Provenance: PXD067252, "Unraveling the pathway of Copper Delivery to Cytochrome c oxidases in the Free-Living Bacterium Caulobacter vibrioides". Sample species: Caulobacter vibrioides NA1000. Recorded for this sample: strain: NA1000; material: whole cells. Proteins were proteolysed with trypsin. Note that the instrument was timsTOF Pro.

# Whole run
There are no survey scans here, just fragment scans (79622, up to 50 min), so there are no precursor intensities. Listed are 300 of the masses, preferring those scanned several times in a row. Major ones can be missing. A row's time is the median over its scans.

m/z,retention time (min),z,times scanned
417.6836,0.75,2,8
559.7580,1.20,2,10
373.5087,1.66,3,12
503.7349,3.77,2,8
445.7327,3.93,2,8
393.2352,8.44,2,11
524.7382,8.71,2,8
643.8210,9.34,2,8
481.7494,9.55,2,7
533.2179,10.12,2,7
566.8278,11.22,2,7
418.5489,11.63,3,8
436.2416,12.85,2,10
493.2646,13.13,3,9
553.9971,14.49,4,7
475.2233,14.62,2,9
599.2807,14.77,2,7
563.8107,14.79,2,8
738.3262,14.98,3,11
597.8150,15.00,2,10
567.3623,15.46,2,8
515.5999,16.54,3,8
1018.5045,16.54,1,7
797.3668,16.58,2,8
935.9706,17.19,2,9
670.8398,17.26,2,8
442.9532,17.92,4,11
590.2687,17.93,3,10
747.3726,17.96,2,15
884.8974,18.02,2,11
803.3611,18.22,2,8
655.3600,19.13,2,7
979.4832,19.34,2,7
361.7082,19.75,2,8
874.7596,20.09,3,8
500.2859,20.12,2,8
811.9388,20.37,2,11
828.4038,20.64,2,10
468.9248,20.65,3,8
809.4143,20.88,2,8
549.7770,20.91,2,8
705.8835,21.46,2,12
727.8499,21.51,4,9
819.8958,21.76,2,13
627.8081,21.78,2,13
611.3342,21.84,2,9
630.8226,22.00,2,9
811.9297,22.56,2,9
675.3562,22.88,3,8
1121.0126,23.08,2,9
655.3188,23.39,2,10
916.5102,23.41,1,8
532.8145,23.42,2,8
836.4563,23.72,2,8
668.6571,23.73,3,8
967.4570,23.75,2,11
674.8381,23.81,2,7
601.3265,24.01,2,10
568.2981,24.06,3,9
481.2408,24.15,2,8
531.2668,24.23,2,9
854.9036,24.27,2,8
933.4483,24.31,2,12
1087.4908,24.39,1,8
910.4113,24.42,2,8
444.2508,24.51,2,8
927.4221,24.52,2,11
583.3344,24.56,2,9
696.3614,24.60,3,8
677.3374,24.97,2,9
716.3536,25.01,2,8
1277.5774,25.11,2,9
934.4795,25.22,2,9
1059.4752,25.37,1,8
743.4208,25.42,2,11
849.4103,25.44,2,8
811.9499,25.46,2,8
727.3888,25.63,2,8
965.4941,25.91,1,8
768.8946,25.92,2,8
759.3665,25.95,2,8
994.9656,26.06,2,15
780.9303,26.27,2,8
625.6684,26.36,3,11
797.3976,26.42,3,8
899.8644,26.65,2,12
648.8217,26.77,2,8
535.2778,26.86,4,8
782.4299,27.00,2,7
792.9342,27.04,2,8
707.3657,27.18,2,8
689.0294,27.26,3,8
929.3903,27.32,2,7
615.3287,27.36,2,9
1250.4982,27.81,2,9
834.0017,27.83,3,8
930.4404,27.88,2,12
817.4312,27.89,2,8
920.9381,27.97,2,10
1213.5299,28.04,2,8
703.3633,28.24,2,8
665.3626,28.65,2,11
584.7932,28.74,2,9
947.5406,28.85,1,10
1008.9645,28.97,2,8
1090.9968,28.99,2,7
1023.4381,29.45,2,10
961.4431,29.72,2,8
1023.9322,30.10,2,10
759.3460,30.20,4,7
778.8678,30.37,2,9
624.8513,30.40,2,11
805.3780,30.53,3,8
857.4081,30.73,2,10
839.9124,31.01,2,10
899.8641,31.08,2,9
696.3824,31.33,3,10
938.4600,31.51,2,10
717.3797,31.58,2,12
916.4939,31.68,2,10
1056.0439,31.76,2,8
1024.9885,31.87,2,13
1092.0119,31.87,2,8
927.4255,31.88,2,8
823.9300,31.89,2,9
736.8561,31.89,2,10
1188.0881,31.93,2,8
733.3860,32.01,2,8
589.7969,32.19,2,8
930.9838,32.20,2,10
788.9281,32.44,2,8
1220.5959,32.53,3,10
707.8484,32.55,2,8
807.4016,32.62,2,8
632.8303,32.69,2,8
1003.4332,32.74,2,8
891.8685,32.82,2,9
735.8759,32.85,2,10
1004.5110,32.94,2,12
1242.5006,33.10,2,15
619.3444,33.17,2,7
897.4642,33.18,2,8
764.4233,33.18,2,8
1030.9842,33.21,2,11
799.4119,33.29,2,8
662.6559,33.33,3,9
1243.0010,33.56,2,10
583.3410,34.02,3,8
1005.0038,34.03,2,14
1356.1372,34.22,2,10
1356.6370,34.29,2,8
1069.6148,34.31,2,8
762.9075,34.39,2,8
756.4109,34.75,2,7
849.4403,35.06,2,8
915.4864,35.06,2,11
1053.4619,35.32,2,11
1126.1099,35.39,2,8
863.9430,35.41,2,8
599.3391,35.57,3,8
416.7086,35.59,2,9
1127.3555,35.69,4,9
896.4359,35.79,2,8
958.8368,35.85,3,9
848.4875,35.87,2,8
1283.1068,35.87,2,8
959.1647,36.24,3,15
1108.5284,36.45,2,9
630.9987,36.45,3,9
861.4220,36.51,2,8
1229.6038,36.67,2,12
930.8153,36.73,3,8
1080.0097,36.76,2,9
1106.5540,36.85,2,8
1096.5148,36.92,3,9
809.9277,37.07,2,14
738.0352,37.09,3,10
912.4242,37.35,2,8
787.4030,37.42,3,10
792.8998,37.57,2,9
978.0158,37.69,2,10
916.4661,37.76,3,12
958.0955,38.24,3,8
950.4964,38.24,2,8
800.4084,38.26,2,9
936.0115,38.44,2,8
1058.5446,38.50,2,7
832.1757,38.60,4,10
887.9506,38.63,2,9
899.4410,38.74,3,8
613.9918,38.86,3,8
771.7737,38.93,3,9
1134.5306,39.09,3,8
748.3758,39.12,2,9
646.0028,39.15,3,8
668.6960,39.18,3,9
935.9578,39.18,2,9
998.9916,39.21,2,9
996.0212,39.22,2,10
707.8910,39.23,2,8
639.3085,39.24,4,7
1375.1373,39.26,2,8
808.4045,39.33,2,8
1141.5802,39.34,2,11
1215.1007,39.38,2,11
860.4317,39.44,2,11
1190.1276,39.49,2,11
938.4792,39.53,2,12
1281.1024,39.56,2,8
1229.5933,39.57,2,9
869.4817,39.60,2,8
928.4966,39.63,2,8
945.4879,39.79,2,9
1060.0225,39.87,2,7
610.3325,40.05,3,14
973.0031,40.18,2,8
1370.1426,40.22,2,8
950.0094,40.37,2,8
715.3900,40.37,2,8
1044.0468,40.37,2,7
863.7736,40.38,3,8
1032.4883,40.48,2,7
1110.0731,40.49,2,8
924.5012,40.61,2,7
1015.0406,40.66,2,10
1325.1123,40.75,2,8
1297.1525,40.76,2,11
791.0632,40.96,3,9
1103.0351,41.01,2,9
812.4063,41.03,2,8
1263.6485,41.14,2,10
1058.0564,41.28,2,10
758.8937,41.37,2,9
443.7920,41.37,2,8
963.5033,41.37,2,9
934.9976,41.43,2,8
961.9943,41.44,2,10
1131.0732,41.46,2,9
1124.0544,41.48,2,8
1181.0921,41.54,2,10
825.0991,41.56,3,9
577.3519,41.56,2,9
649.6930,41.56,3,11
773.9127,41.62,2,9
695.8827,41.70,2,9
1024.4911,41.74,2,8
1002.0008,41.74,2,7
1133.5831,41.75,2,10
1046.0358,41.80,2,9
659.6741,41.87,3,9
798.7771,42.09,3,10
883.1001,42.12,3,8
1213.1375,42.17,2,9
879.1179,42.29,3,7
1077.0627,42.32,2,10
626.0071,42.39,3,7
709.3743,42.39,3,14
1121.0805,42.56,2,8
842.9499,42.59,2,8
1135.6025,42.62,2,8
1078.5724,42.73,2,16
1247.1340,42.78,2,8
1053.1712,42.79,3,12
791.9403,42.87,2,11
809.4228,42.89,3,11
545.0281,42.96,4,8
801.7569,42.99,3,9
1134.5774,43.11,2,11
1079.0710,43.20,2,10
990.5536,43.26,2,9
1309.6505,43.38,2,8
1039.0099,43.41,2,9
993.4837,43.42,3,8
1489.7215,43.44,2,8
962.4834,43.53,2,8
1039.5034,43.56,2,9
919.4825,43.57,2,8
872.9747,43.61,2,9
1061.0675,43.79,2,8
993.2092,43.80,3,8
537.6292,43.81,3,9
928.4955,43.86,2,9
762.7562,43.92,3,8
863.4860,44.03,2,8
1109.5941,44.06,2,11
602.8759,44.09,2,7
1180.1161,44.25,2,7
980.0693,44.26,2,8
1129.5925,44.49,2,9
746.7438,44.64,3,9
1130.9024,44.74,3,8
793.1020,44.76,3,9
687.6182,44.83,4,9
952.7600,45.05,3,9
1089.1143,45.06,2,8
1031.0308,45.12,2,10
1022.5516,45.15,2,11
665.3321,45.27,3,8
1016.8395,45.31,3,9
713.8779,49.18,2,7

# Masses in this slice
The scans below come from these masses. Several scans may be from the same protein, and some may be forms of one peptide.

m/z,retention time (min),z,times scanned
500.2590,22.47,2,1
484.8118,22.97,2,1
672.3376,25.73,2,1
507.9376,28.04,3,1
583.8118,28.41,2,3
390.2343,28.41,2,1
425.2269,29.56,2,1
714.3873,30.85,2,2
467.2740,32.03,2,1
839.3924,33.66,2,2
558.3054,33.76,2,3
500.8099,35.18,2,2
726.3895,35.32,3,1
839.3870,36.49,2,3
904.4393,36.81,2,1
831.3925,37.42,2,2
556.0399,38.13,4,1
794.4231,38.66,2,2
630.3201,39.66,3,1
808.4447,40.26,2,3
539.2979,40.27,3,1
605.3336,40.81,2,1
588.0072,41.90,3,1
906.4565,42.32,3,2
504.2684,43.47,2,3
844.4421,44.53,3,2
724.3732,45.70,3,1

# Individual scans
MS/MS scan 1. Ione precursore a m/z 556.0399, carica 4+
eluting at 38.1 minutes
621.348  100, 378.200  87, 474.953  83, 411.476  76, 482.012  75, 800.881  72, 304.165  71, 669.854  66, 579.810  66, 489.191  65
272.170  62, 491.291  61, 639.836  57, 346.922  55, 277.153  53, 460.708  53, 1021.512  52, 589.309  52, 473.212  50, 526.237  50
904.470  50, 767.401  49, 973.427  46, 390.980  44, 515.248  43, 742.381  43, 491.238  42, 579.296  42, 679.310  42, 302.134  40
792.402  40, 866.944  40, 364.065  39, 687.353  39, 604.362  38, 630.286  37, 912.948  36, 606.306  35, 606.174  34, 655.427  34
Candidate: TLYILDEPTTGLHFEDTKK (90%)
Assignments: 378.200 is b3 | 491.291 is b4 | 579.296 is y10-18^2 | 604.362 is b5 | 687.353 is y12^2 | 767.401 is y6 | 792.402 is b14-18^2 | 800.881 is y14-17^2 | 904.470 is y7

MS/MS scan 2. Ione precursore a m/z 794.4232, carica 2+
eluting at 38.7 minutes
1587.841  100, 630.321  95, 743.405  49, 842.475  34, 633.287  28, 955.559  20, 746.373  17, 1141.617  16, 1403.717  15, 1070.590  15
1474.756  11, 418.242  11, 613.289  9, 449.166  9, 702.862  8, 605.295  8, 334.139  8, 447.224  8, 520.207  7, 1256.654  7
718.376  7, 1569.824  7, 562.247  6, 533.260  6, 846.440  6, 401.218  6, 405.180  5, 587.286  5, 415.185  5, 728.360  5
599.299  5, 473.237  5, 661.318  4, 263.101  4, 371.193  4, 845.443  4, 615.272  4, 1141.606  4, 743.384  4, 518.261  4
Candidate: LAFDADLVIPDKDR (99%)
Assignments: 263.101 is internal FD | 334.139 is internal AFD | 401.218 is y3-17 | 405.180 is internal AFDA | 415.185 is internal DADL | 418.242 is y3 | 447.224 is b4 | 449.166 is internal FDAD | 518.261 is b5 | 605.295 is a6 | 613.289 is y5-17 | 615.272 is b6-18 | 630.321 is y5 | 633.287 is b6 | 718.376 is a7 | 728.360 is b7-18 | 743.405 is y6 | 746.373 is b7 | 842.475 is y7 | 845.443 is b8 | 955.559 is y8 | 1070.590 is y9 | 1141.617 is y10 | 1256.654 is y11 | 1403.717 is y12 | 1474.756 is y13 | 1587.841 is precursor

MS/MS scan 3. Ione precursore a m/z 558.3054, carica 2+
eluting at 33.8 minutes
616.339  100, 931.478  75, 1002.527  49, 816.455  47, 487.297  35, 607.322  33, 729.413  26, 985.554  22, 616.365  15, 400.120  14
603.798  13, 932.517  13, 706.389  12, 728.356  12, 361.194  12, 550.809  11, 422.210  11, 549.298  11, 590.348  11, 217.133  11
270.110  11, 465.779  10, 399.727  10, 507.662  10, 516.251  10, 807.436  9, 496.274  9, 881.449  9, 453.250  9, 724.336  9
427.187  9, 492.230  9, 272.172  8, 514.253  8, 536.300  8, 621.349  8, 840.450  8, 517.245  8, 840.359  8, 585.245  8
Candidate: LADSIEQALR (99%)
Assignments: 399.727 is y7-18^2 | 487.297 is y4 | 549.298 is precursor-18^2 | 616.339 is y5 | 729.413 is y6 | 816.455 is y7 | 931.478 is y8 | 1002.527 is y9

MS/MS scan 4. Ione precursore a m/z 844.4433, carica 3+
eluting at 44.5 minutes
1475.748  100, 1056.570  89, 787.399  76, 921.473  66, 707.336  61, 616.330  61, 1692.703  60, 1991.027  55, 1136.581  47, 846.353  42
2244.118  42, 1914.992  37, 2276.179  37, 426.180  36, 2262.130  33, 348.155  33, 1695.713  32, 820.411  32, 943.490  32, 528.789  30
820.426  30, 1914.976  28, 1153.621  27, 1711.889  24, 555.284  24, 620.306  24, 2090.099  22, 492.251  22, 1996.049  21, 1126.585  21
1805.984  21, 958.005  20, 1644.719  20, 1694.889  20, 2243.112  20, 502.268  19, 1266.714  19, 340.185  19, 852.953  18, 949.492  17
Candidate: VGIPYSPATGLPIESQTISQMVDK (99%)
Assignments: 340.185 is internal PIE | 348.155 is internal PYS | 492.251 is y4 | 620.306 is y5 | 707.336 is y6 | 820.426 is y7 | 921.473 is y8 | 943.490 is b10 | 949.492 is y18-17^2 | 958.005 is y18^2 | 1056.570 is b11 | 1136.581 is y10 | 1153.621 is b12 | 1266.714 is b13 | 1475.748 is y13 | 1694.889 is b17-17 | 1711.889 is b17 | 1914.992 is y18 | 2244.118 is y21-18 | 2262.130 is y21

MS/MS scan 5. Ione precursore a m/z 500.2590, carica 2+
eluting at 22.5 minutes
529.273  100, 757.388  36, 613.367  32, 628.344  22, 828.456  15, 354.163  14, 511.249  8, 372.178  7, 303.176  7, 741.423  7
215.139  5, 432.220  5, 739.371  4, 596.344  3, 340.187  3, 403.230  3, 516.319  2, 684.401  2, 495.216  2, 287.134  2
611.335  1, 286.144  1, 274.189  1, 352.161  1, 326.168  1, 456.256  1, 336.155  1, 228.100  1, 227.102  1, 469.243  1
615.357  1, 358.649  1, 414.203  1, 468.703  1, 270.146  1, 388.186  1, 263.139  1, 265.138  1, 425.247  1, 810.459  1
Candidate: EIEVPEQR (99%)
Assignments: 215.139 is a2 | 227.102 is internal PE | 265.138 is y4^2 | 303.176 is y2 | 354.163 is b3-18 | 372.178 is b3 | 414.203 is y3-18 | 432.220 is y3 | 529.273 is y4 | 628.344 is y5 | 739.371 is y6-18 | 757.388 is y6

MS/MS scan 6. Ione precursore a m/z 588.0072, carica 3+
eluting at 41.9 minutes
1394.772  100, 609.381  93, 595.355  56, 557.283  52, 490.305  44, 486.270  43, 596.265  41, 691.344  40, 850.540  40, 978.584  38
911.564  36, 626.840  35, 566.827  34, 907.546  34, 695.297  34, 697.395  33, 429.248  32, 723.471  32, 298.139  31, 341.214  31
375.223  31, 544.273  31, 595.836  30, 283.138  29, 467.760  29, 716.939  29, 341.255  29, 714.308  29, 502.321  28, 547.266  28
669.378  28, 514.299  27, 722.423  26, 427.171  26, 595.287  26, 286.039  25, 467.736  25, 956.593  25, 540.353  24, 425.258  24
Candidate: VGVLGFGGPAGQIALLHR (90%)
Assignments: 283.138 is internal GGPA | 425.258 is y3 | 566.827 is y11^2 | 595.355 is y12^2 | 609.381 is y5 | 669.378 is b8-18 | 697.395 is y14^2 | 850.540 is y7 | 907.546 is y8 | 978.584 is y9

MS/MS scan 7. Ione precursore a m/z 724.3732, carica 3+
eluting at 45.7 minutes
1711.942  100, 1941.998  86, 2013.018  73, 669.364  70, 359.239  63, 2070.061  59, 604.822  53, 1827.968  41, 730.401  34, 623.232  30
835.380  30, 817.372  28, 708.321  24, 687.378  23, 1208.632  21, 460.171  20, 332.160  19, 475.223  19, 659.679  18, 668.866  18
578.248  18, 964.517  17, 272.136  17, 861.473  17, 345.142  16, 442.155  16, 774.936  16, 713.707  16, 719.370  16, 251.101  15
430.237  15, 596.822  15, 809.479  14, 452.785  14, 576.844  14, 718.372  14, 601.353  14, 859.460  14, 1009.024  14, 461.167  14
Candidate: TGADDYLVKPFSFEELLAR (99%)
Assignments: 332.160 is internal PFS | 345.142 is b4 | 359.239 is y3 | 430.237 is y7-18^2 | 442.155 is b5-18 | 460.171 is b5 | 604.822 is y10^2 | 623.232 is b6 | 668.866 is y11^2 | 718.372 is precursor-18^3 | 730.401 is y6 | 774.936 is y13^2 | 817.372 is b8-18 | 835.380 is b8 | 859.460 is y7-18 | 964.517 is y8 | 1208.632 is y10 | 1711.942 is y14 | 1941.998 is y16 | 2013.018 is y17 | 2070.061 is y18

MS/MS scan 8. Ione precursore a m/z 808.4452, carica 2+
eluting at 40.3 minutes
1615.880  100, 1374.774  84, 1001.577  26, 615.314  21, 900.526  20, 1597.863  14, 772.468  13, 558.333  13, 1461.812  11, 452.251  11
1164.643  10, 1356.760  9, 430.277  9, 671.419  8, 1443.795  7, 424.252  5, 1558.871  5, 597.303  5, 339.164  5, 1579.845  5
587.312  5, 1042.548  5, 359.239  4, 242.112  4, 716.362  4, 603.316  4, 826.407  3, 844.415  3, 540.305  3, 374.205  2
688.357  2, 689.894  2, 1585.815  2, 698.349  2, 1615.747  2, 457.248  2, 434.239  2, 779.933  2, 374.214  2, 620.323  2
Candidate: GPSPLYTQTLQALAR (99%)
Assignments: 242.112 is b3 | 339.164 is b4 | 359.239 is y3 | 374.205 is internal PLY | 430.277 is y4 | 434.239 is b5-18 | 452.251 is b5 | 558.333 is y5 | 597.303 is b6-18 | 603.316 is internal PLYTQ | 615.314 is b6 | 671.419 is y6 | 698.349 is b7-18 | 716.362 is b7 | 772.468 is y7 | 779.933 is y14^2 | 826.407 is b8-18 | 844.415 is b8 | 900.526 is y8 | 1001.577 is y9 | 1164.643 is y10 | 1356.760 is y12-18 | 1374.774 is y12 | 1443.795 is y13-18 | 1461.812 is y13 | 1558.871 is y14 | 1615.880 is precursor

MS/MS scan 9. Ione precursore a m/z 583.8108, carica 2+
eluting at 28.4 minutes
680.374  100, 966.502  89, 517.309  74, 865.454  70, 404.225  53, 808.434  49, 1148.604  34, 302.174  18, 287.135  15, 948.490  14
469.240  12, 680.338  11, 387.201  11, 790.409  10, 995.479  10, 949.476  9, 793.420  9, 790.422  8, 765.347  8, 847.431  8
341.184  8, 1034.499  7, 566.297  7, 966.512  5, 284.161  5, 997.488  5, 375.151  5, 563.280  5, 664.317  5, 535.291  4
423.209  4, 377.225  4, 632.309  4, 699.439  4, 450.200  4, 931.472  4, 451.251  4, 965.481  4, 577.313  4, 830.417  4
Candidate: SLTGQYLTGAR (99%)
Assignments: 284.161 is b3-18 | 287.135 is internal TGQ | 302.174 is b3 | 341.184 is b4-18 | 387.201 is y4-17 | 404.225 is y4 | 450.200 is internal TGQY | 469.240 is b5-18 | 517.309 is y5 | 632.309 is b6-18 | 680.374 is y6 | 790.422 is y7-18 | 808.434 is y7 | 847.431 is b8-17 | 865.454 is y8 | 948.490 is y9-18 | 949.476 is y9-17 | 966.502 is y9

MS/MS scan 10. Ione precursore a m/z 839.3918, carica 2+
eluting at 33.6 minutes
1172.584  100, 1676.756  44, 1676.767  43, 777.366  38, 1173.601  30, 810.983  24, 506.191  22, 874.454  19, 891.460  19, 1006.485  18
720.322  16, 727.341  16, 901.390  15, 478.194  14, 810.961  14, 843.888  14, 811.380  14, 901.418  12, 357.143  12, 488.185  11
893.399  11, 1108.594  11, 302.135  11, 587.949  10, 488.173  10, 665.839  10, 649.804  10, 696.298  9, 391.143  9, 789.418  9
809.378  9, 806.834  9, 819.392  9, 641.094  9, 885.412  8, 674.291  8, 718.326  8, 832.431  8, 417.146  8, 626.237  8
Candidate: TMDSAPGQLGPM[+15.9949]FGPR (60%); something else (40%)
Assignments: 417.146 is b4-18 | 478.194 is a5 | 488.185 is b5-18 | 506.191 is b5 | 665.839 is y13^2 | 777.366 is y7 | 901.418 is b9 | 1108.594 is y11-64 | 1172.584 is y11

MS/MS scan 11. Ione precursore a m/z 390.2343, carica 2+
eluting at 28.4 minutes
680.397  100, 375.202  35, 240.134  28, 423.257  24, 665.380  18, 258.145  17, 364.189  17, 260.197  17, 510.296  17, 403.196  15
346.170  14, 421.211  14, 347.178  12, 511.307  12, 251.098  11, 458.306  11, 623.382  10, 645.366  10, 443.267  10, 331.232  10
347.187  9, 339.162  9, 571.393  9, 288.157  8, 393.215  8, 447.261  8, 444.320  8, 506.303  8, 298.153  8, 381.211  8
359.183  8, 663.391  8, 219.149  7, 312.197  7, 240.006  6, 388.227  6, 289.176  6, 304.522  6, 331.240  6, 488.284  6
Candidate: VGLSYIK (90%)
Assignments: 240.134 is internal GLS-18 | 258.145 is internal GLS | 260.197 is y2 | 312.197 is y5^2 | 364.189 is internal LSY | 421.211 is internal GLSY | 423.257 is y3 | 510.296 is y4 | 623.382 is y5 | 680.397 is y6

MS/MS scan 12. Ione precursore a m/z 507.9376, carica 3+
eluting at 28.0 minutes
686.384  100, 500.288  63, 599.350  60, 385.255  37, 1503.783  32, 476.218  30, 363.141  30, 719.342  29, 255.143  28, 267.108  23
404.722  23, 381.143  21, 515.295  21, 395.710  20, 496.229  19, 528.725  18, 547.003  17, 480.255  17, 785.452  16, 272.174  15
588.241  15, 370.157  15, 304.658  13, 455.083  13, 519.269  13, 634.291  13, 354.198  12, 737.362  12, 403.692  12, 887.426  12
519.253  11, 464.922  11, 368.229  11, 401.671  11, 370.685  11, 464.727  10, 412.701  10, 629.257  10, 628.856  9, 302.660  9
Candidate: EHNLKDVSVDIPR (99%)
Assignments: 255.143 is y2-17 | 267.108 is b2 | 272.174 is y2 | 302.660 is b5-18^2 | 363.141 is b3-18 | 368.229 is y3-17 | 385.255 is y3 | 464.922 is y12^3 | 476.218 is b4-18 | 500.288 is y4 | 599.350 is y5 | 686.384 is y6 | 719.342 is b6-18 | 737.362 is b6 | 785.452 is y7

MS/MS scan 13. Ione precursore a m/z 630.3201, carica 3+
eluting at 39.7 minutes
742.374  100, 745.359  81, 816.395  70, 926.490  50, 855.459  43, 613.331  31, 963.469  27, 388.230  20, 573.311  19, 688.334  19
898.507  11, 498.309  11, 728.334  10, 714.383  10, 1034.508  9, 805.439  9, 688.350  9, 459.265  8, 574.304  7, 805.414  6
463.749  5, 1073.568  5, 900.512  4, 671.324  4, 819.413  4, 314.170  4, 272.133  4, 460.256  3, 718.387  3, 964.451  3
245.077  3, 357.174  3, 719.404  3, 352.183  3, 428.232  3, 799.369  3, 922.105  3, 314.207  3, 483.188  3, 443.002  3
Candidate: RDIIDEIAFAGDNAAAAR (99%)
Assignments: 245.077 is internal DE | 272.133 is b2 | 314.170 is internal EIA | 388.230 is y4 | 428.232 is b7^2 | 459.265 is y5 | 463.749 is b8^2 | 498.309 is b4 | 573.311 is y6 | 574.304 is y12^2 | 613.331 is b5 | 688.334 is y7 | 714.383 is a6 | 728.334 is y8-17 | 742.374 is b6 | 745.359 is y8 | 799.369 is y9-17 | 816.395 is y9 | 855.459 is b7 | 926.490 is b8 | 963.469 is y10 | 1034.508 is y11 | 1073.568 is b9

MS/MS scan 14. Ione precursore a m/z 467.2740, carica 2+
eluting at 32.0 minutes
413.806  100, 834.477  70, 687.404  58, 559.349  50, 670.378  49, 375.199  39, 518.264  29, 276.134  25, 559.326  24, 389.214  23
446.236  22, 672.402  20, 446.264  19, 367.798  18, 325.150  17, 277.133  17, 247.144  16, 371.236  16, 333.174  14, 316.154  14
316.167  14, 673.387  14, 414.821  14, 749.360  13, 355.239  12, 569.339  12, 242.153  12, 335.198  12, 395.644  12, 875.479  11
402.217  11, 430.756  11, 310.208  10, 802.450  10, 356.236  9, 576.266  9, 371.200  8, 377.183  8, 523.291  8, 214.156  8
Candidate: VFQIIEKG (99%)
Assignments: 247.144 is b2 | 316.154 is y3-17 | 333.174 is y3 | 335.198 is y6-18^2 | 375.199 is b3 | 446.264 is y4 | 559.349 is y5 | 670.378 is y6-17 | 687.404 is y6 | 834.477 is y7

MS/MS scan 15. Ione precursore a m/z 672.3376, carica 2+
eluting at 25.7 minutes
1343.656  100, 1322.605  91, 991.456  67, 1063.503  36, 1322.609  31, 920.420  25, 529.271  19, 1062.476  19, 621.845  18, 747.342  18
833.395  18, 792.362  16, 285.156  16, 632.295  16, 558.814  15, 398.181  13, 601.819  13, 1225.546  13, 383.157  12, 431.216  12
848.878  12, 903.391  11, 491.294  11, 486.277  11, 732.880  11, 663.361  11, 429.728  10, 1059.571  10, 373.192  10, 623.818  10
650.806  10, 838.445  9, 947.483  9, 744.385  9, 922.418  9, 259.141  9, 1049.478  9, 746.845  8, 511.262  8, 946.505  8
Candidate: M[+15.9949]HILVVEDDTR (90%)
Assignments: 259.141 is y2-17 | 398.181 is b3 | 511.262 is b4 | 833.395 is y7 | 838.445 is b7 | 1059.571 is y9 | 1343.656 is precursor

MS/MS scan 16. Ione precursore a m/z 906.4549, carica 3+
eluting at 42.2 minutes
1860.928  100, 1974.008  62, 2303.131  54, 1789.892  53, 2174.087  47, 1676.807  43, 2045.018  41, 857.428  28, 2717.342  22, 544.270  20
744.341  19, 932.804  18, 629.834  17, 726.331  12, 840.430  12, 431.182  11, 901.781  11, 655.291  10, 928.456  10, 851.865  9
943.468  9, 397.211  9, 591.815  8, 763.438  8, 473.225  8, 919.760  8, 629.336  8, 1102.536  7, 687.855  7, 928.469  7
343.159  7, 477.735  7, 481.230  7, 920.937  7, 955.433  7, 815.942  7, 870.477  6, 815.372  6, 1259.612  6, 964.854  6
Candidate: unidentified

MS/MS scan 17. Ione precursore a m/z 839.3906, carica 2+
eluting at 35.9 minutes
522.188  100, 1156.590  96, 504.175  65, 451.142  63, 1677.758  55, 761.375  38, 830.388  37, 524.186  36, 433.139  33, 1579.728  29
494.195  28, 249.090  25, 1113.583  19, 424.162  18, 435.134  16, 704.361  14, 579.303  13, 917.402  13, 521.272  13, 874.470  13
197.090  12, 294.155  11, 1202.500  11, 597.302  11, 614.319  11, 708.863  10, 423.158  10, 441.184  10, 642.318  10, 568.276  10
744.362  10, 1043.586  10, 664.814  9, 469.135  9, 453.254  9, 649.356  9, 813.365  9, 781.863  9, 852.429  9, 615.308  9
Candidate: TM[+15.9949]DSAPGQLGPMFGPR (90%)
Assignments: 249.090 is b2 | 433.139 is b4-18 | 451.142 is b4 | 494.195 is a5 | 504.175 is b5-18 | 522.188 is b5 | 614.319 is y12^2 | 704.361 is y6 | 744.362 is y7-17 | 761.375 is y7 | 830.388 is precursor-18^2 | 874.470 is y8 | 917.402 is b9 | 1156.590 is y11 | 1202.500 is b12

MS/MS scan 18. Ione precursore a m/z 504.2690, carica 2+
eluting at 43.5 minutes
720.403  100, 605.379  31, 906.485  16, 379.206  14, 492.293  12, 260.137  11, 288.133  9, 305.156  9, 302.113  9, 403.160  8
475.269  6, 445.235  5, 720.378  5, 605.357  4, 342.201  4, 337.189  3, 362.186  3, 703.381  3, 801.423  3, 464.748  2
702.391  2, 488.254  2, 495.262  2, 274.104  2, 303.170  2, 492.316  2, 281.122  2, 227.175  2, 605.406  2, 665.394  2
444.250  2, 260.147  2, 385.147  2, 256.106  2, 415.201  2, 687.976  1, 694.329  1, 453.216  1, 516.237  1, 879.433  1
Candidate: TWDILGFR (99%)
Assignments: 227.175 is internal IL | 260.137 is a2 | 288.133 is b2 | 302.113 is internal WD | 305.156 is y2-17 | 342.201 is internal DIL | 362.186 is y3-17 | 379.206 is y3 | 385.147 is b3-18 | 403.160 is b3 | 445.235 is y7-17^2 | 475.269 is y4-17 | 492.293 is y4 | 495.262 is precursor-18^2 | 516.237 is b4 | 605.379 is y5 | 702.391 is y6-18 | 703.381 is y6-17 | 720.403 is y6 | 906.485 is y7

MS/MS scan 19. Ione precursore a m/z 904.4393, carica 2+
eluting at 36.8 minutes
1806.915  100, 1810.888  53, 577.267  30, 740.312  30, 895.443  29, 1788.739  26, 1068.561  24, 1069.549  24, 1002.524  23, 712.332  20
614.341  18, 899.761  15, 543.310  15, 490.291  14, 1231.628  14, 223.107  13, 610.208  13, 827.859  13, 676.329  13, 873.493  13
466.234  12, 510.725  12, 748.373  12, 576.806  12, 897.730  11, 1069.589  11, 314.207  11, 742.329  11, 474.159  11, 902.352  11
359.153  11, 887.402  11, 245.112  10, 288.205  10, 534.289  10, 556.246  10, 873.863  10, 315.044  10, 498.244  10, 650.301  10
Candidate: IDGQYYPIEDAPALDK (90%)
Assignments: 245.112 is y2-17 | 543.310 is y5 | 577.267 is b5 | 614.341 is y6 | 712.332 is a6 | 740.312 is b6 | 895.443 is precursor-18^2 | 1068.561 is y10 | 1231.628 is y11

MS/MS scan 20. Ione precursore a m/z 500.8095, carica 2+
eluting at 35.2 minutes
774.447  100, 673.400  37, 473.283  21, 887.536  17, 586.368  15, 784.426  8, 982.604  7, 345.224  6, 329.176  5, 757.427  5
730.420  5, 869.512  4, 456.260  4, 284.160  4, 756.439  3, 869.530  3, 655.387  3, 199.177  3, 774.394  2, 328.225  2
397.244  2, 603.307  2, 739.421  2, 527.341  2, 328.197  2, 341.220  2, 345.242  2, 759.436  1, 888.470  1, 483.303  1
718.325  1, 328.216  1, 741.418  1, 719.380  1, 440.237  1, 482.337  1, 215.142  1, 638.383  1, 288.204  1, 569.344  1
Candidate: LLTSLQGLR (99%)
Assignments: 199.177 is a2 | 288.204 is y2 | 328.197 is y3-17 | 328.225 is b3 | 345.224 is y3 | 397.244 is b4-18 | 456.260 is y4-17 | 473.283 is y4 | 569.344 is y5-17 | 586.368 is y5 | 638.383 is b6-18 | 655.387 is y6-18 | 673.400 is y6 | 756.439 is y7-18 | 757.427 is y7-17 | 774.447 is y7 | 869.512 is y8-18 | 887.536 is y8

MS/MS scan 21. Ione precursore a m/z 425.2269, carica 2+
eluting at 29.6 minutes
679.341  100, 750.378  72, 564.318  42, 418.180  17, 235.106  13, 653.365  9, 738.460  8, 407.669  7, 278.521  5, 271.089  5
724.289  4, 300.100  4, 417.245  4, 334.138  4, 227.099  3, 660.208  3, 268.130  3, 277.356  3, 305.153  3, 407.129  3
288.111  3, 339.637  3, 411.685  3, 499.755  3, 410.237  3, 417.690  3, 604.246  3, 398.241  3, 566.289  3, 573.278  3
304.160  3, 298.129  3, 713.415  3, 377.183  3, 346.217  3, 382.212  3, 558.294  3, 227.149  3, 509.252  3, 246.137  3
Candidate: VADFLER (99%)
Assignments: 268.130 is b3-18 | 304.160 is y2 | 334.138 is internal ADF | 417.245 is y3 | 564.318 is y4 | 679.341 is y5 | 750.378 is y6

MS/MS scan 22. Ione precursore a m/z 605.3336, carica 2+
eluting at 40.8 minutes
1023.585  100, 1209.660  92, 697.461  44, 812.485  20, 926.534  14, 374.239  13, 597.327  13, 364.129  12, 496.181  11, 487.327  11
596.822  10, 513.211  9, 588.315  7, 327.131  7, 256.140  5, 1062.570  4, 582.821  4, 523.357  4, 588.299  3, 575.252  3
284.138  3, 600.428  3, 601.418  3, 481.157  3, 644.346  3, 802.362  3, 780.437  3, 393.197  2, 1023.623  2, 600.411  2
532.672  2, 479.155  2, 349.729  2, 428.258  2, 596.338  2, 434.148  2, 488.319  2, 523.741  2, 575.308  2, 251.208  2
Candidate: WPNDPLLGGLK (99%)
Assignments: 256.140 is a2 | 284.138 is b2 | 327.131 is internal PND | 374.239 is y4 | 487.327 is y5 | 496.181 is b4-17 | 513.211 is b4 | 596.338 is precursor-18^2 | 596.822 is precursor-17^2 | 597.327 is precursor-17^2 iso1 | 600.411 is y6 | 697.461 is y7 | 812.485 is y8 | 926.534 is y9 | 1023.585 is y10 | 1209.660 is precursor

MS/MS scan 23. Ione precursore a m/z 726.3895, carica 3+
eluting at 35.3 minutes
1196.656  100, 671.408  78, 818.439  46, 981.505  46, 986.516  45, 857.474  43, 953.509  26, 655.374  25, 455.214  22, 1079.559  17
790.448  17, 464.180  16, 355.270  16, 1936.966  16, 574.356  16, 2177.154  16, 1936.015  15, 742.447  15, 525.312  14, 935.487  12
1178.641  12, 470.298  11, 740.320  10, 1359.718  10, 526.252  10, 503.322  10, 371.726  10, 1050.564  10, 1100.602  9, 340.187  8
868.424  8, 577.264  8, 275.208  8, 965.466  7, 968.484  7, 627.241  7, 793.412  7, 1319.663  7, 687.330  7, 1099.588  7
Candidate: LKIDGQYYPIEDAPALDKK (99%)
Assignments: 275.208 is y2 | 340.187 is internal PIE | 355.270 is b3 | 371.726 is y7^2 | 455.214 is internal PIED | 464.180 is internal DGQY | 470.298 is b4 | 503.322 is y4 | 526.252 is internal PIEDA | 574.356 is y5 | 655.374 is b6 | 671.408 is y6 | 742.447 is y7 | 790.448 is a7 | 818.439 is b7 | 857.474 is y8 | 953.509 is a8 | 968.484 is y17^2 | 981.505 is b8 | 986.516 is y9 | 1178.641 is y11-18 | 1196.656 is y11 | 1359.718 is y12 | 2177.154 is precursor

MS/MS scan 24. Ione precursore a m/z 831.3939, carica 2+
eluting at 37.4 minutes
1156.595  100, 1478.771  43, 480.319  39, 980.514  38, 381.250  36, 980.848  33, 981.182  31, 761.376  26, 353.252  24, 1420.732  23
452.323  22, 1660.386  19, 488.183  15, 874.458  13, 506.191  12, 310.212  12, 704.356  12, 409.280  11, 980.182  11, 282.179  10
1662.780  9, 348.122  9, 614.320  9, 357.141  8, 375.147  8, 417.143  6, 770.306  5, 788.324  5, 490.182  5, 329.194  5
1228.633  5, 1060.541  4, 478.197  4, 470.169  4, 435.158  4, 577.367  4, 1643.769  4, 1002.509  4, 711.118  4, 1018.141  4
Against scan 17, this peptide measures about 15.99 Da lighter. Recurring here: that scan's y6, y7, y8, y11 and y12^2. Shifted by that mass: that scan's b4 to 435.158, b5 to 506.191.
Candidate: TMDSAPGQLGPMFGPR (99%)
Assignments: 329.194 is y3 | 348.122 is b3 | 417.143 is b4-18 | 435.158 is b4 | 478.197 is a5 | 488.183 is b5-18 | 506.191 is b5 | 614.320 is y12^2 | 704.356 is y6 | 761.376 is y7 | 770.306 is b8-18 | 788.324 is b8 | 874.458 is y8 | 1002.509 is y9 | 1156.595 is y11
Likely co-fragmented peptide: APLVVPPDYALRPPAPGEPRPQELQPESAAR/4 at m/z 830.45, with 282.179 is b3 | 381.250 is b4 | 480.319 is b5 | 577.367 is b6 | 1478.771 is y13

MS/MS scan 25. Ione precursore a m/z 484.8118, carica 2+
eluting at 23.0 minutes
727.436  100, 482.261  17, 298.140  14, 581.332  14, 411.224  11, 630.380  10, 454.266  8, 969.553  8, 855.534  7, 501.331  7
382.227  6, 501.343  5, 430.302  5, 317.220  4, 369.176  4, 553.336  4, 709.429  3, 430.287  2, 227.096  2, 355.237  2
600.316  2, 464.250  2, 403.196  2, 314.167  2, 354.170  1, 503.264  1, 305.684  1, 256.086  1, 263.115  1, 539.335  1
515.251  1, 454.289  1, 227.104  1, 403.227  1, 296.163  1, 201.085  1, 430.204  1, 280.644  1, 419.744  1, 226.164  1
Candidate: LKPEALAVK (99%)
Assignments: 227.104 is internal PE | 298.140 is internal PEA | 317.220 is y3 | 355.237 is internal ALAV | 411.224 is internal PEAL | 430.302 is y4 | 482.261 is internal PEALA | 501.343 is y5 | 581.332 is internal PEALAV | 630.380 is y6 | 709.429 is y7-18 | 727.436 is y7 | 855.534 is y8

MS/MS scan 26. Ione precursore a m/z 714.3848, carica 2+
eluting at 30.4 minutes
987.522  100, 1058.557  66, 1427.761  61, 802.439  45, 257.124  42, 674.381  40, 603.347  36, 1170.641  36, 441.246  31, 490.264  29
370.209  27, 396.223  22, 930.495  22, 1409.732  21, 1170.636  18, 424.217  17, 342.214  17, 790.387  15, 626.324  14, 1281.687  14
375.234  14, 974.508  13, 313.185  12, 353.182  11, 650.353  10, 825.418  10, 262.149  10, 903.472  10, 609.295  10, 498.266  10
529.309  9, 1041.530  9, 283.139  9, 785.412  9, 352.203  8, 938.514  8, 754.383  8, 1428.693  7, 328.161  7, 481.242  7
Candidate: AGQLAGQQALDLSR (99%)
Assignments: 257.124 is b3 | 262.149 is y2 | 313.185 is internal QLA | 328.161 is internal QQA | 342.214 is a4 | 352.203 is b4-18 | 353.182 is b4-17 | 370.209 is b4 | 375.234 is y3 | 424.217 is b5-17 | 441.246 is b5 | 481.242 is b6-17 | 490.264 is y4 | 498.266 is b6 | 603.347 is y5 | 609.295 is b7-17 | 626.324 is b7 | 650.353 is y12^2 | 674.381 is y6 | 754.383 is b8 | 785.412 is y7-17 | 802.439 is y7 | 825.418 is b9 | 930.495 is y8 | 938.514 is b10 | 987.522 is y9 | 1041.530 is y10-17 | 1058.557 is y10 | 1281.687 is y12-18 | 1427.761 is precursor

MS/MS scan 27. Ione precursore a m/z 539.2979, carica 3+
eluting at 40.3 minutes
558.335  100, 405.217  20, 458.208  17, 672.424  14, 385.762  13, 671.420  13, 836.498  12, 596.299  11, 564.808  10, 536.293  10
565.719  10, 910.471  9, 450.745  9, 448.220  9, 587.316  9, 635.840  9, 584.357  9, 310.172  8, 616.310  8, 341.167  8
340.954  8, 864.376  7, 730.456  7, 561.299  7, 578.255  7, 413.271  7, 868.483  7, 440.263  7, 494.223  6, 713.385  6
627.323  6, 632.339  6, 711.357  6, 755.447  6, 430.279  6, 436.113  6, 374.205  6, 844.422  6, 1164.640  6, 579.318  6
The same neutral mass as scan 8, at another charge and at about the same time. Shared peaks include that scan's b8, y4, y5, y6 and y10.
Candidate: GPSPLYTQTLQALAR (90%)
Assignments: 374.205 is internal PLY | 430.279 is y4 | 494.223 is internal YTQT | 558.335 is y5 | 671.420 is y6 | 755.447 is y7-17 | 844.422 is b8 | 1164.640 is y10

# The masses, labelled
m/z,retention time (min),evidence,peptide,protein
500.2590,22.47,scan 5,EIEVPEQR,uvrA
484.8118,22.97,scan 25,LKPEALAVK,uvrA
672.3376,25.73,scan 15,M[+15.9949]HILVVEDDTR,Two-component response regulator protein (A0A0H3C6A7)
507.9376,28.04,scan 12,EHNLKDVSVDIPR,uvrA
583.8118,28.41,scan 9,SLTGQYLTGAR,uvrA
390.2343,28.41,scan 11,VGLSYIK,uvrA
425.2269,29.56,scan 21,VADFLER,Two-component response regulator protein (A0A0H3C6A7)
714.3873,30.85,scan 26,AGQLAGQQALDLSR,ATP12 family chaperone protein (A0A0H3C829)
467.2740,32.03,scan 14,VFQIIEKG,Lumazine-bd-2 family protein (A0A0H3CBB5)
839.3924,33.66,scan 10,TMDSAPGQLGPM[+15.9949]FGPR (uncertain),"Rhomboid family protease (A0A0H3CBB7), if the peptide is right"
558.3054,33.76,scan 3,LADSIEQALR,uvrA
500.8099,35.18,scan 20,LLTSLQGLR,uvrA
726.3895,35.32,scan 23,LKIDGQYYPIEDAPALDKK,uvrA
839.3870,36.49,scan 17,TM[+15.9949]DSAPGQLGPMFGPR,Rhomboid family protease (A0A0H3CBB7)
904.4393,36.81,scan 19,IDGQYYPIEDAPALDK,uvrA
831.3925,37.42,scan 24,TMDSAPGQLGPMFGPR,Rhomboid family protease (A0A0H3CBB7)
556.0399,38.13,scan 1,TLYILDEPTTGLHFEDTKK,uvrA
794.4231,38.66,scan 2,LAFDADLVIPDKDR,uvrA
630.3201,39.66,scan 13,RDIIDEIAFAGDNAAAAR,Lumazine-bd-2 family protein (A0A0H3CBB5)
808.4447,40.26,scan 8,GPSPLYTQTLQALAR,uvrA
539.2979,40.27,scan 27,GPSPLYTQTLQALAR,uvrA
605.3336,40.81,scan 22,WPNDPLLGGLK,biotin--[biotin carboxyl-carrier protein] ligase (A0A0H3C9M0)
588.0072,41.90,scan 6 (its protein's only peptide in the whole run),VGVLGFGGPAGQIALLHR,Chromate transport protein (A0A0H3C790) (rests on one peptide)
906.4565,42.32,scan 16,unknown,-
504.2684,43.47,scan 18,TWDILGFR,biotin--[biotin carboxyl-carrier protein] ligase (A0A0H3C9M0)
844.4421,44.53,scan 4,VGIPYSPATGLPIESQTISQMVDK,uvrA
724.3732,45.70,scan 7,TGADDYLVKPFSFEELLAR,Two-component response regulator protein (A0A0H3C6A7)

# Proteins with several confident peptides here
- Scans 1, 2, 3, 4, 5, 8, 9, 11, 12, 19, 20, 23, 25 and 27: 13 peptides of UvrABC system protein A (uvrA, A0A0H3CB72). These scans cover residues 15-27, 119-142, 181-199, 221-230, 295-308, 321-335, 422-430, 537-545, 596-614, 825-831 and 861-879 of its 968 residues.
- Scans 7, 15 and 21: 3 peptides of Two-component response regulator protein (CCNA_01351, A0A0H3C6A7). These scans cover residues 1-18 and 101-119 of its 242 residues.
- Scans 13 and 14: 2 peptides of Lumazine-bd-2 family protein (CCNA_03069, A0A0H3CBB5). These scans cover residues 70-87 and 116-123 of its 123 residues.
- Scans 18 and 22: 2 peptides of biotin--[biotin carboxyl-carrier protein] ligase (CCNA_02014, A0A0H3C9M0). These scans cover residues 105-115 and 182-189 of its 250 residues.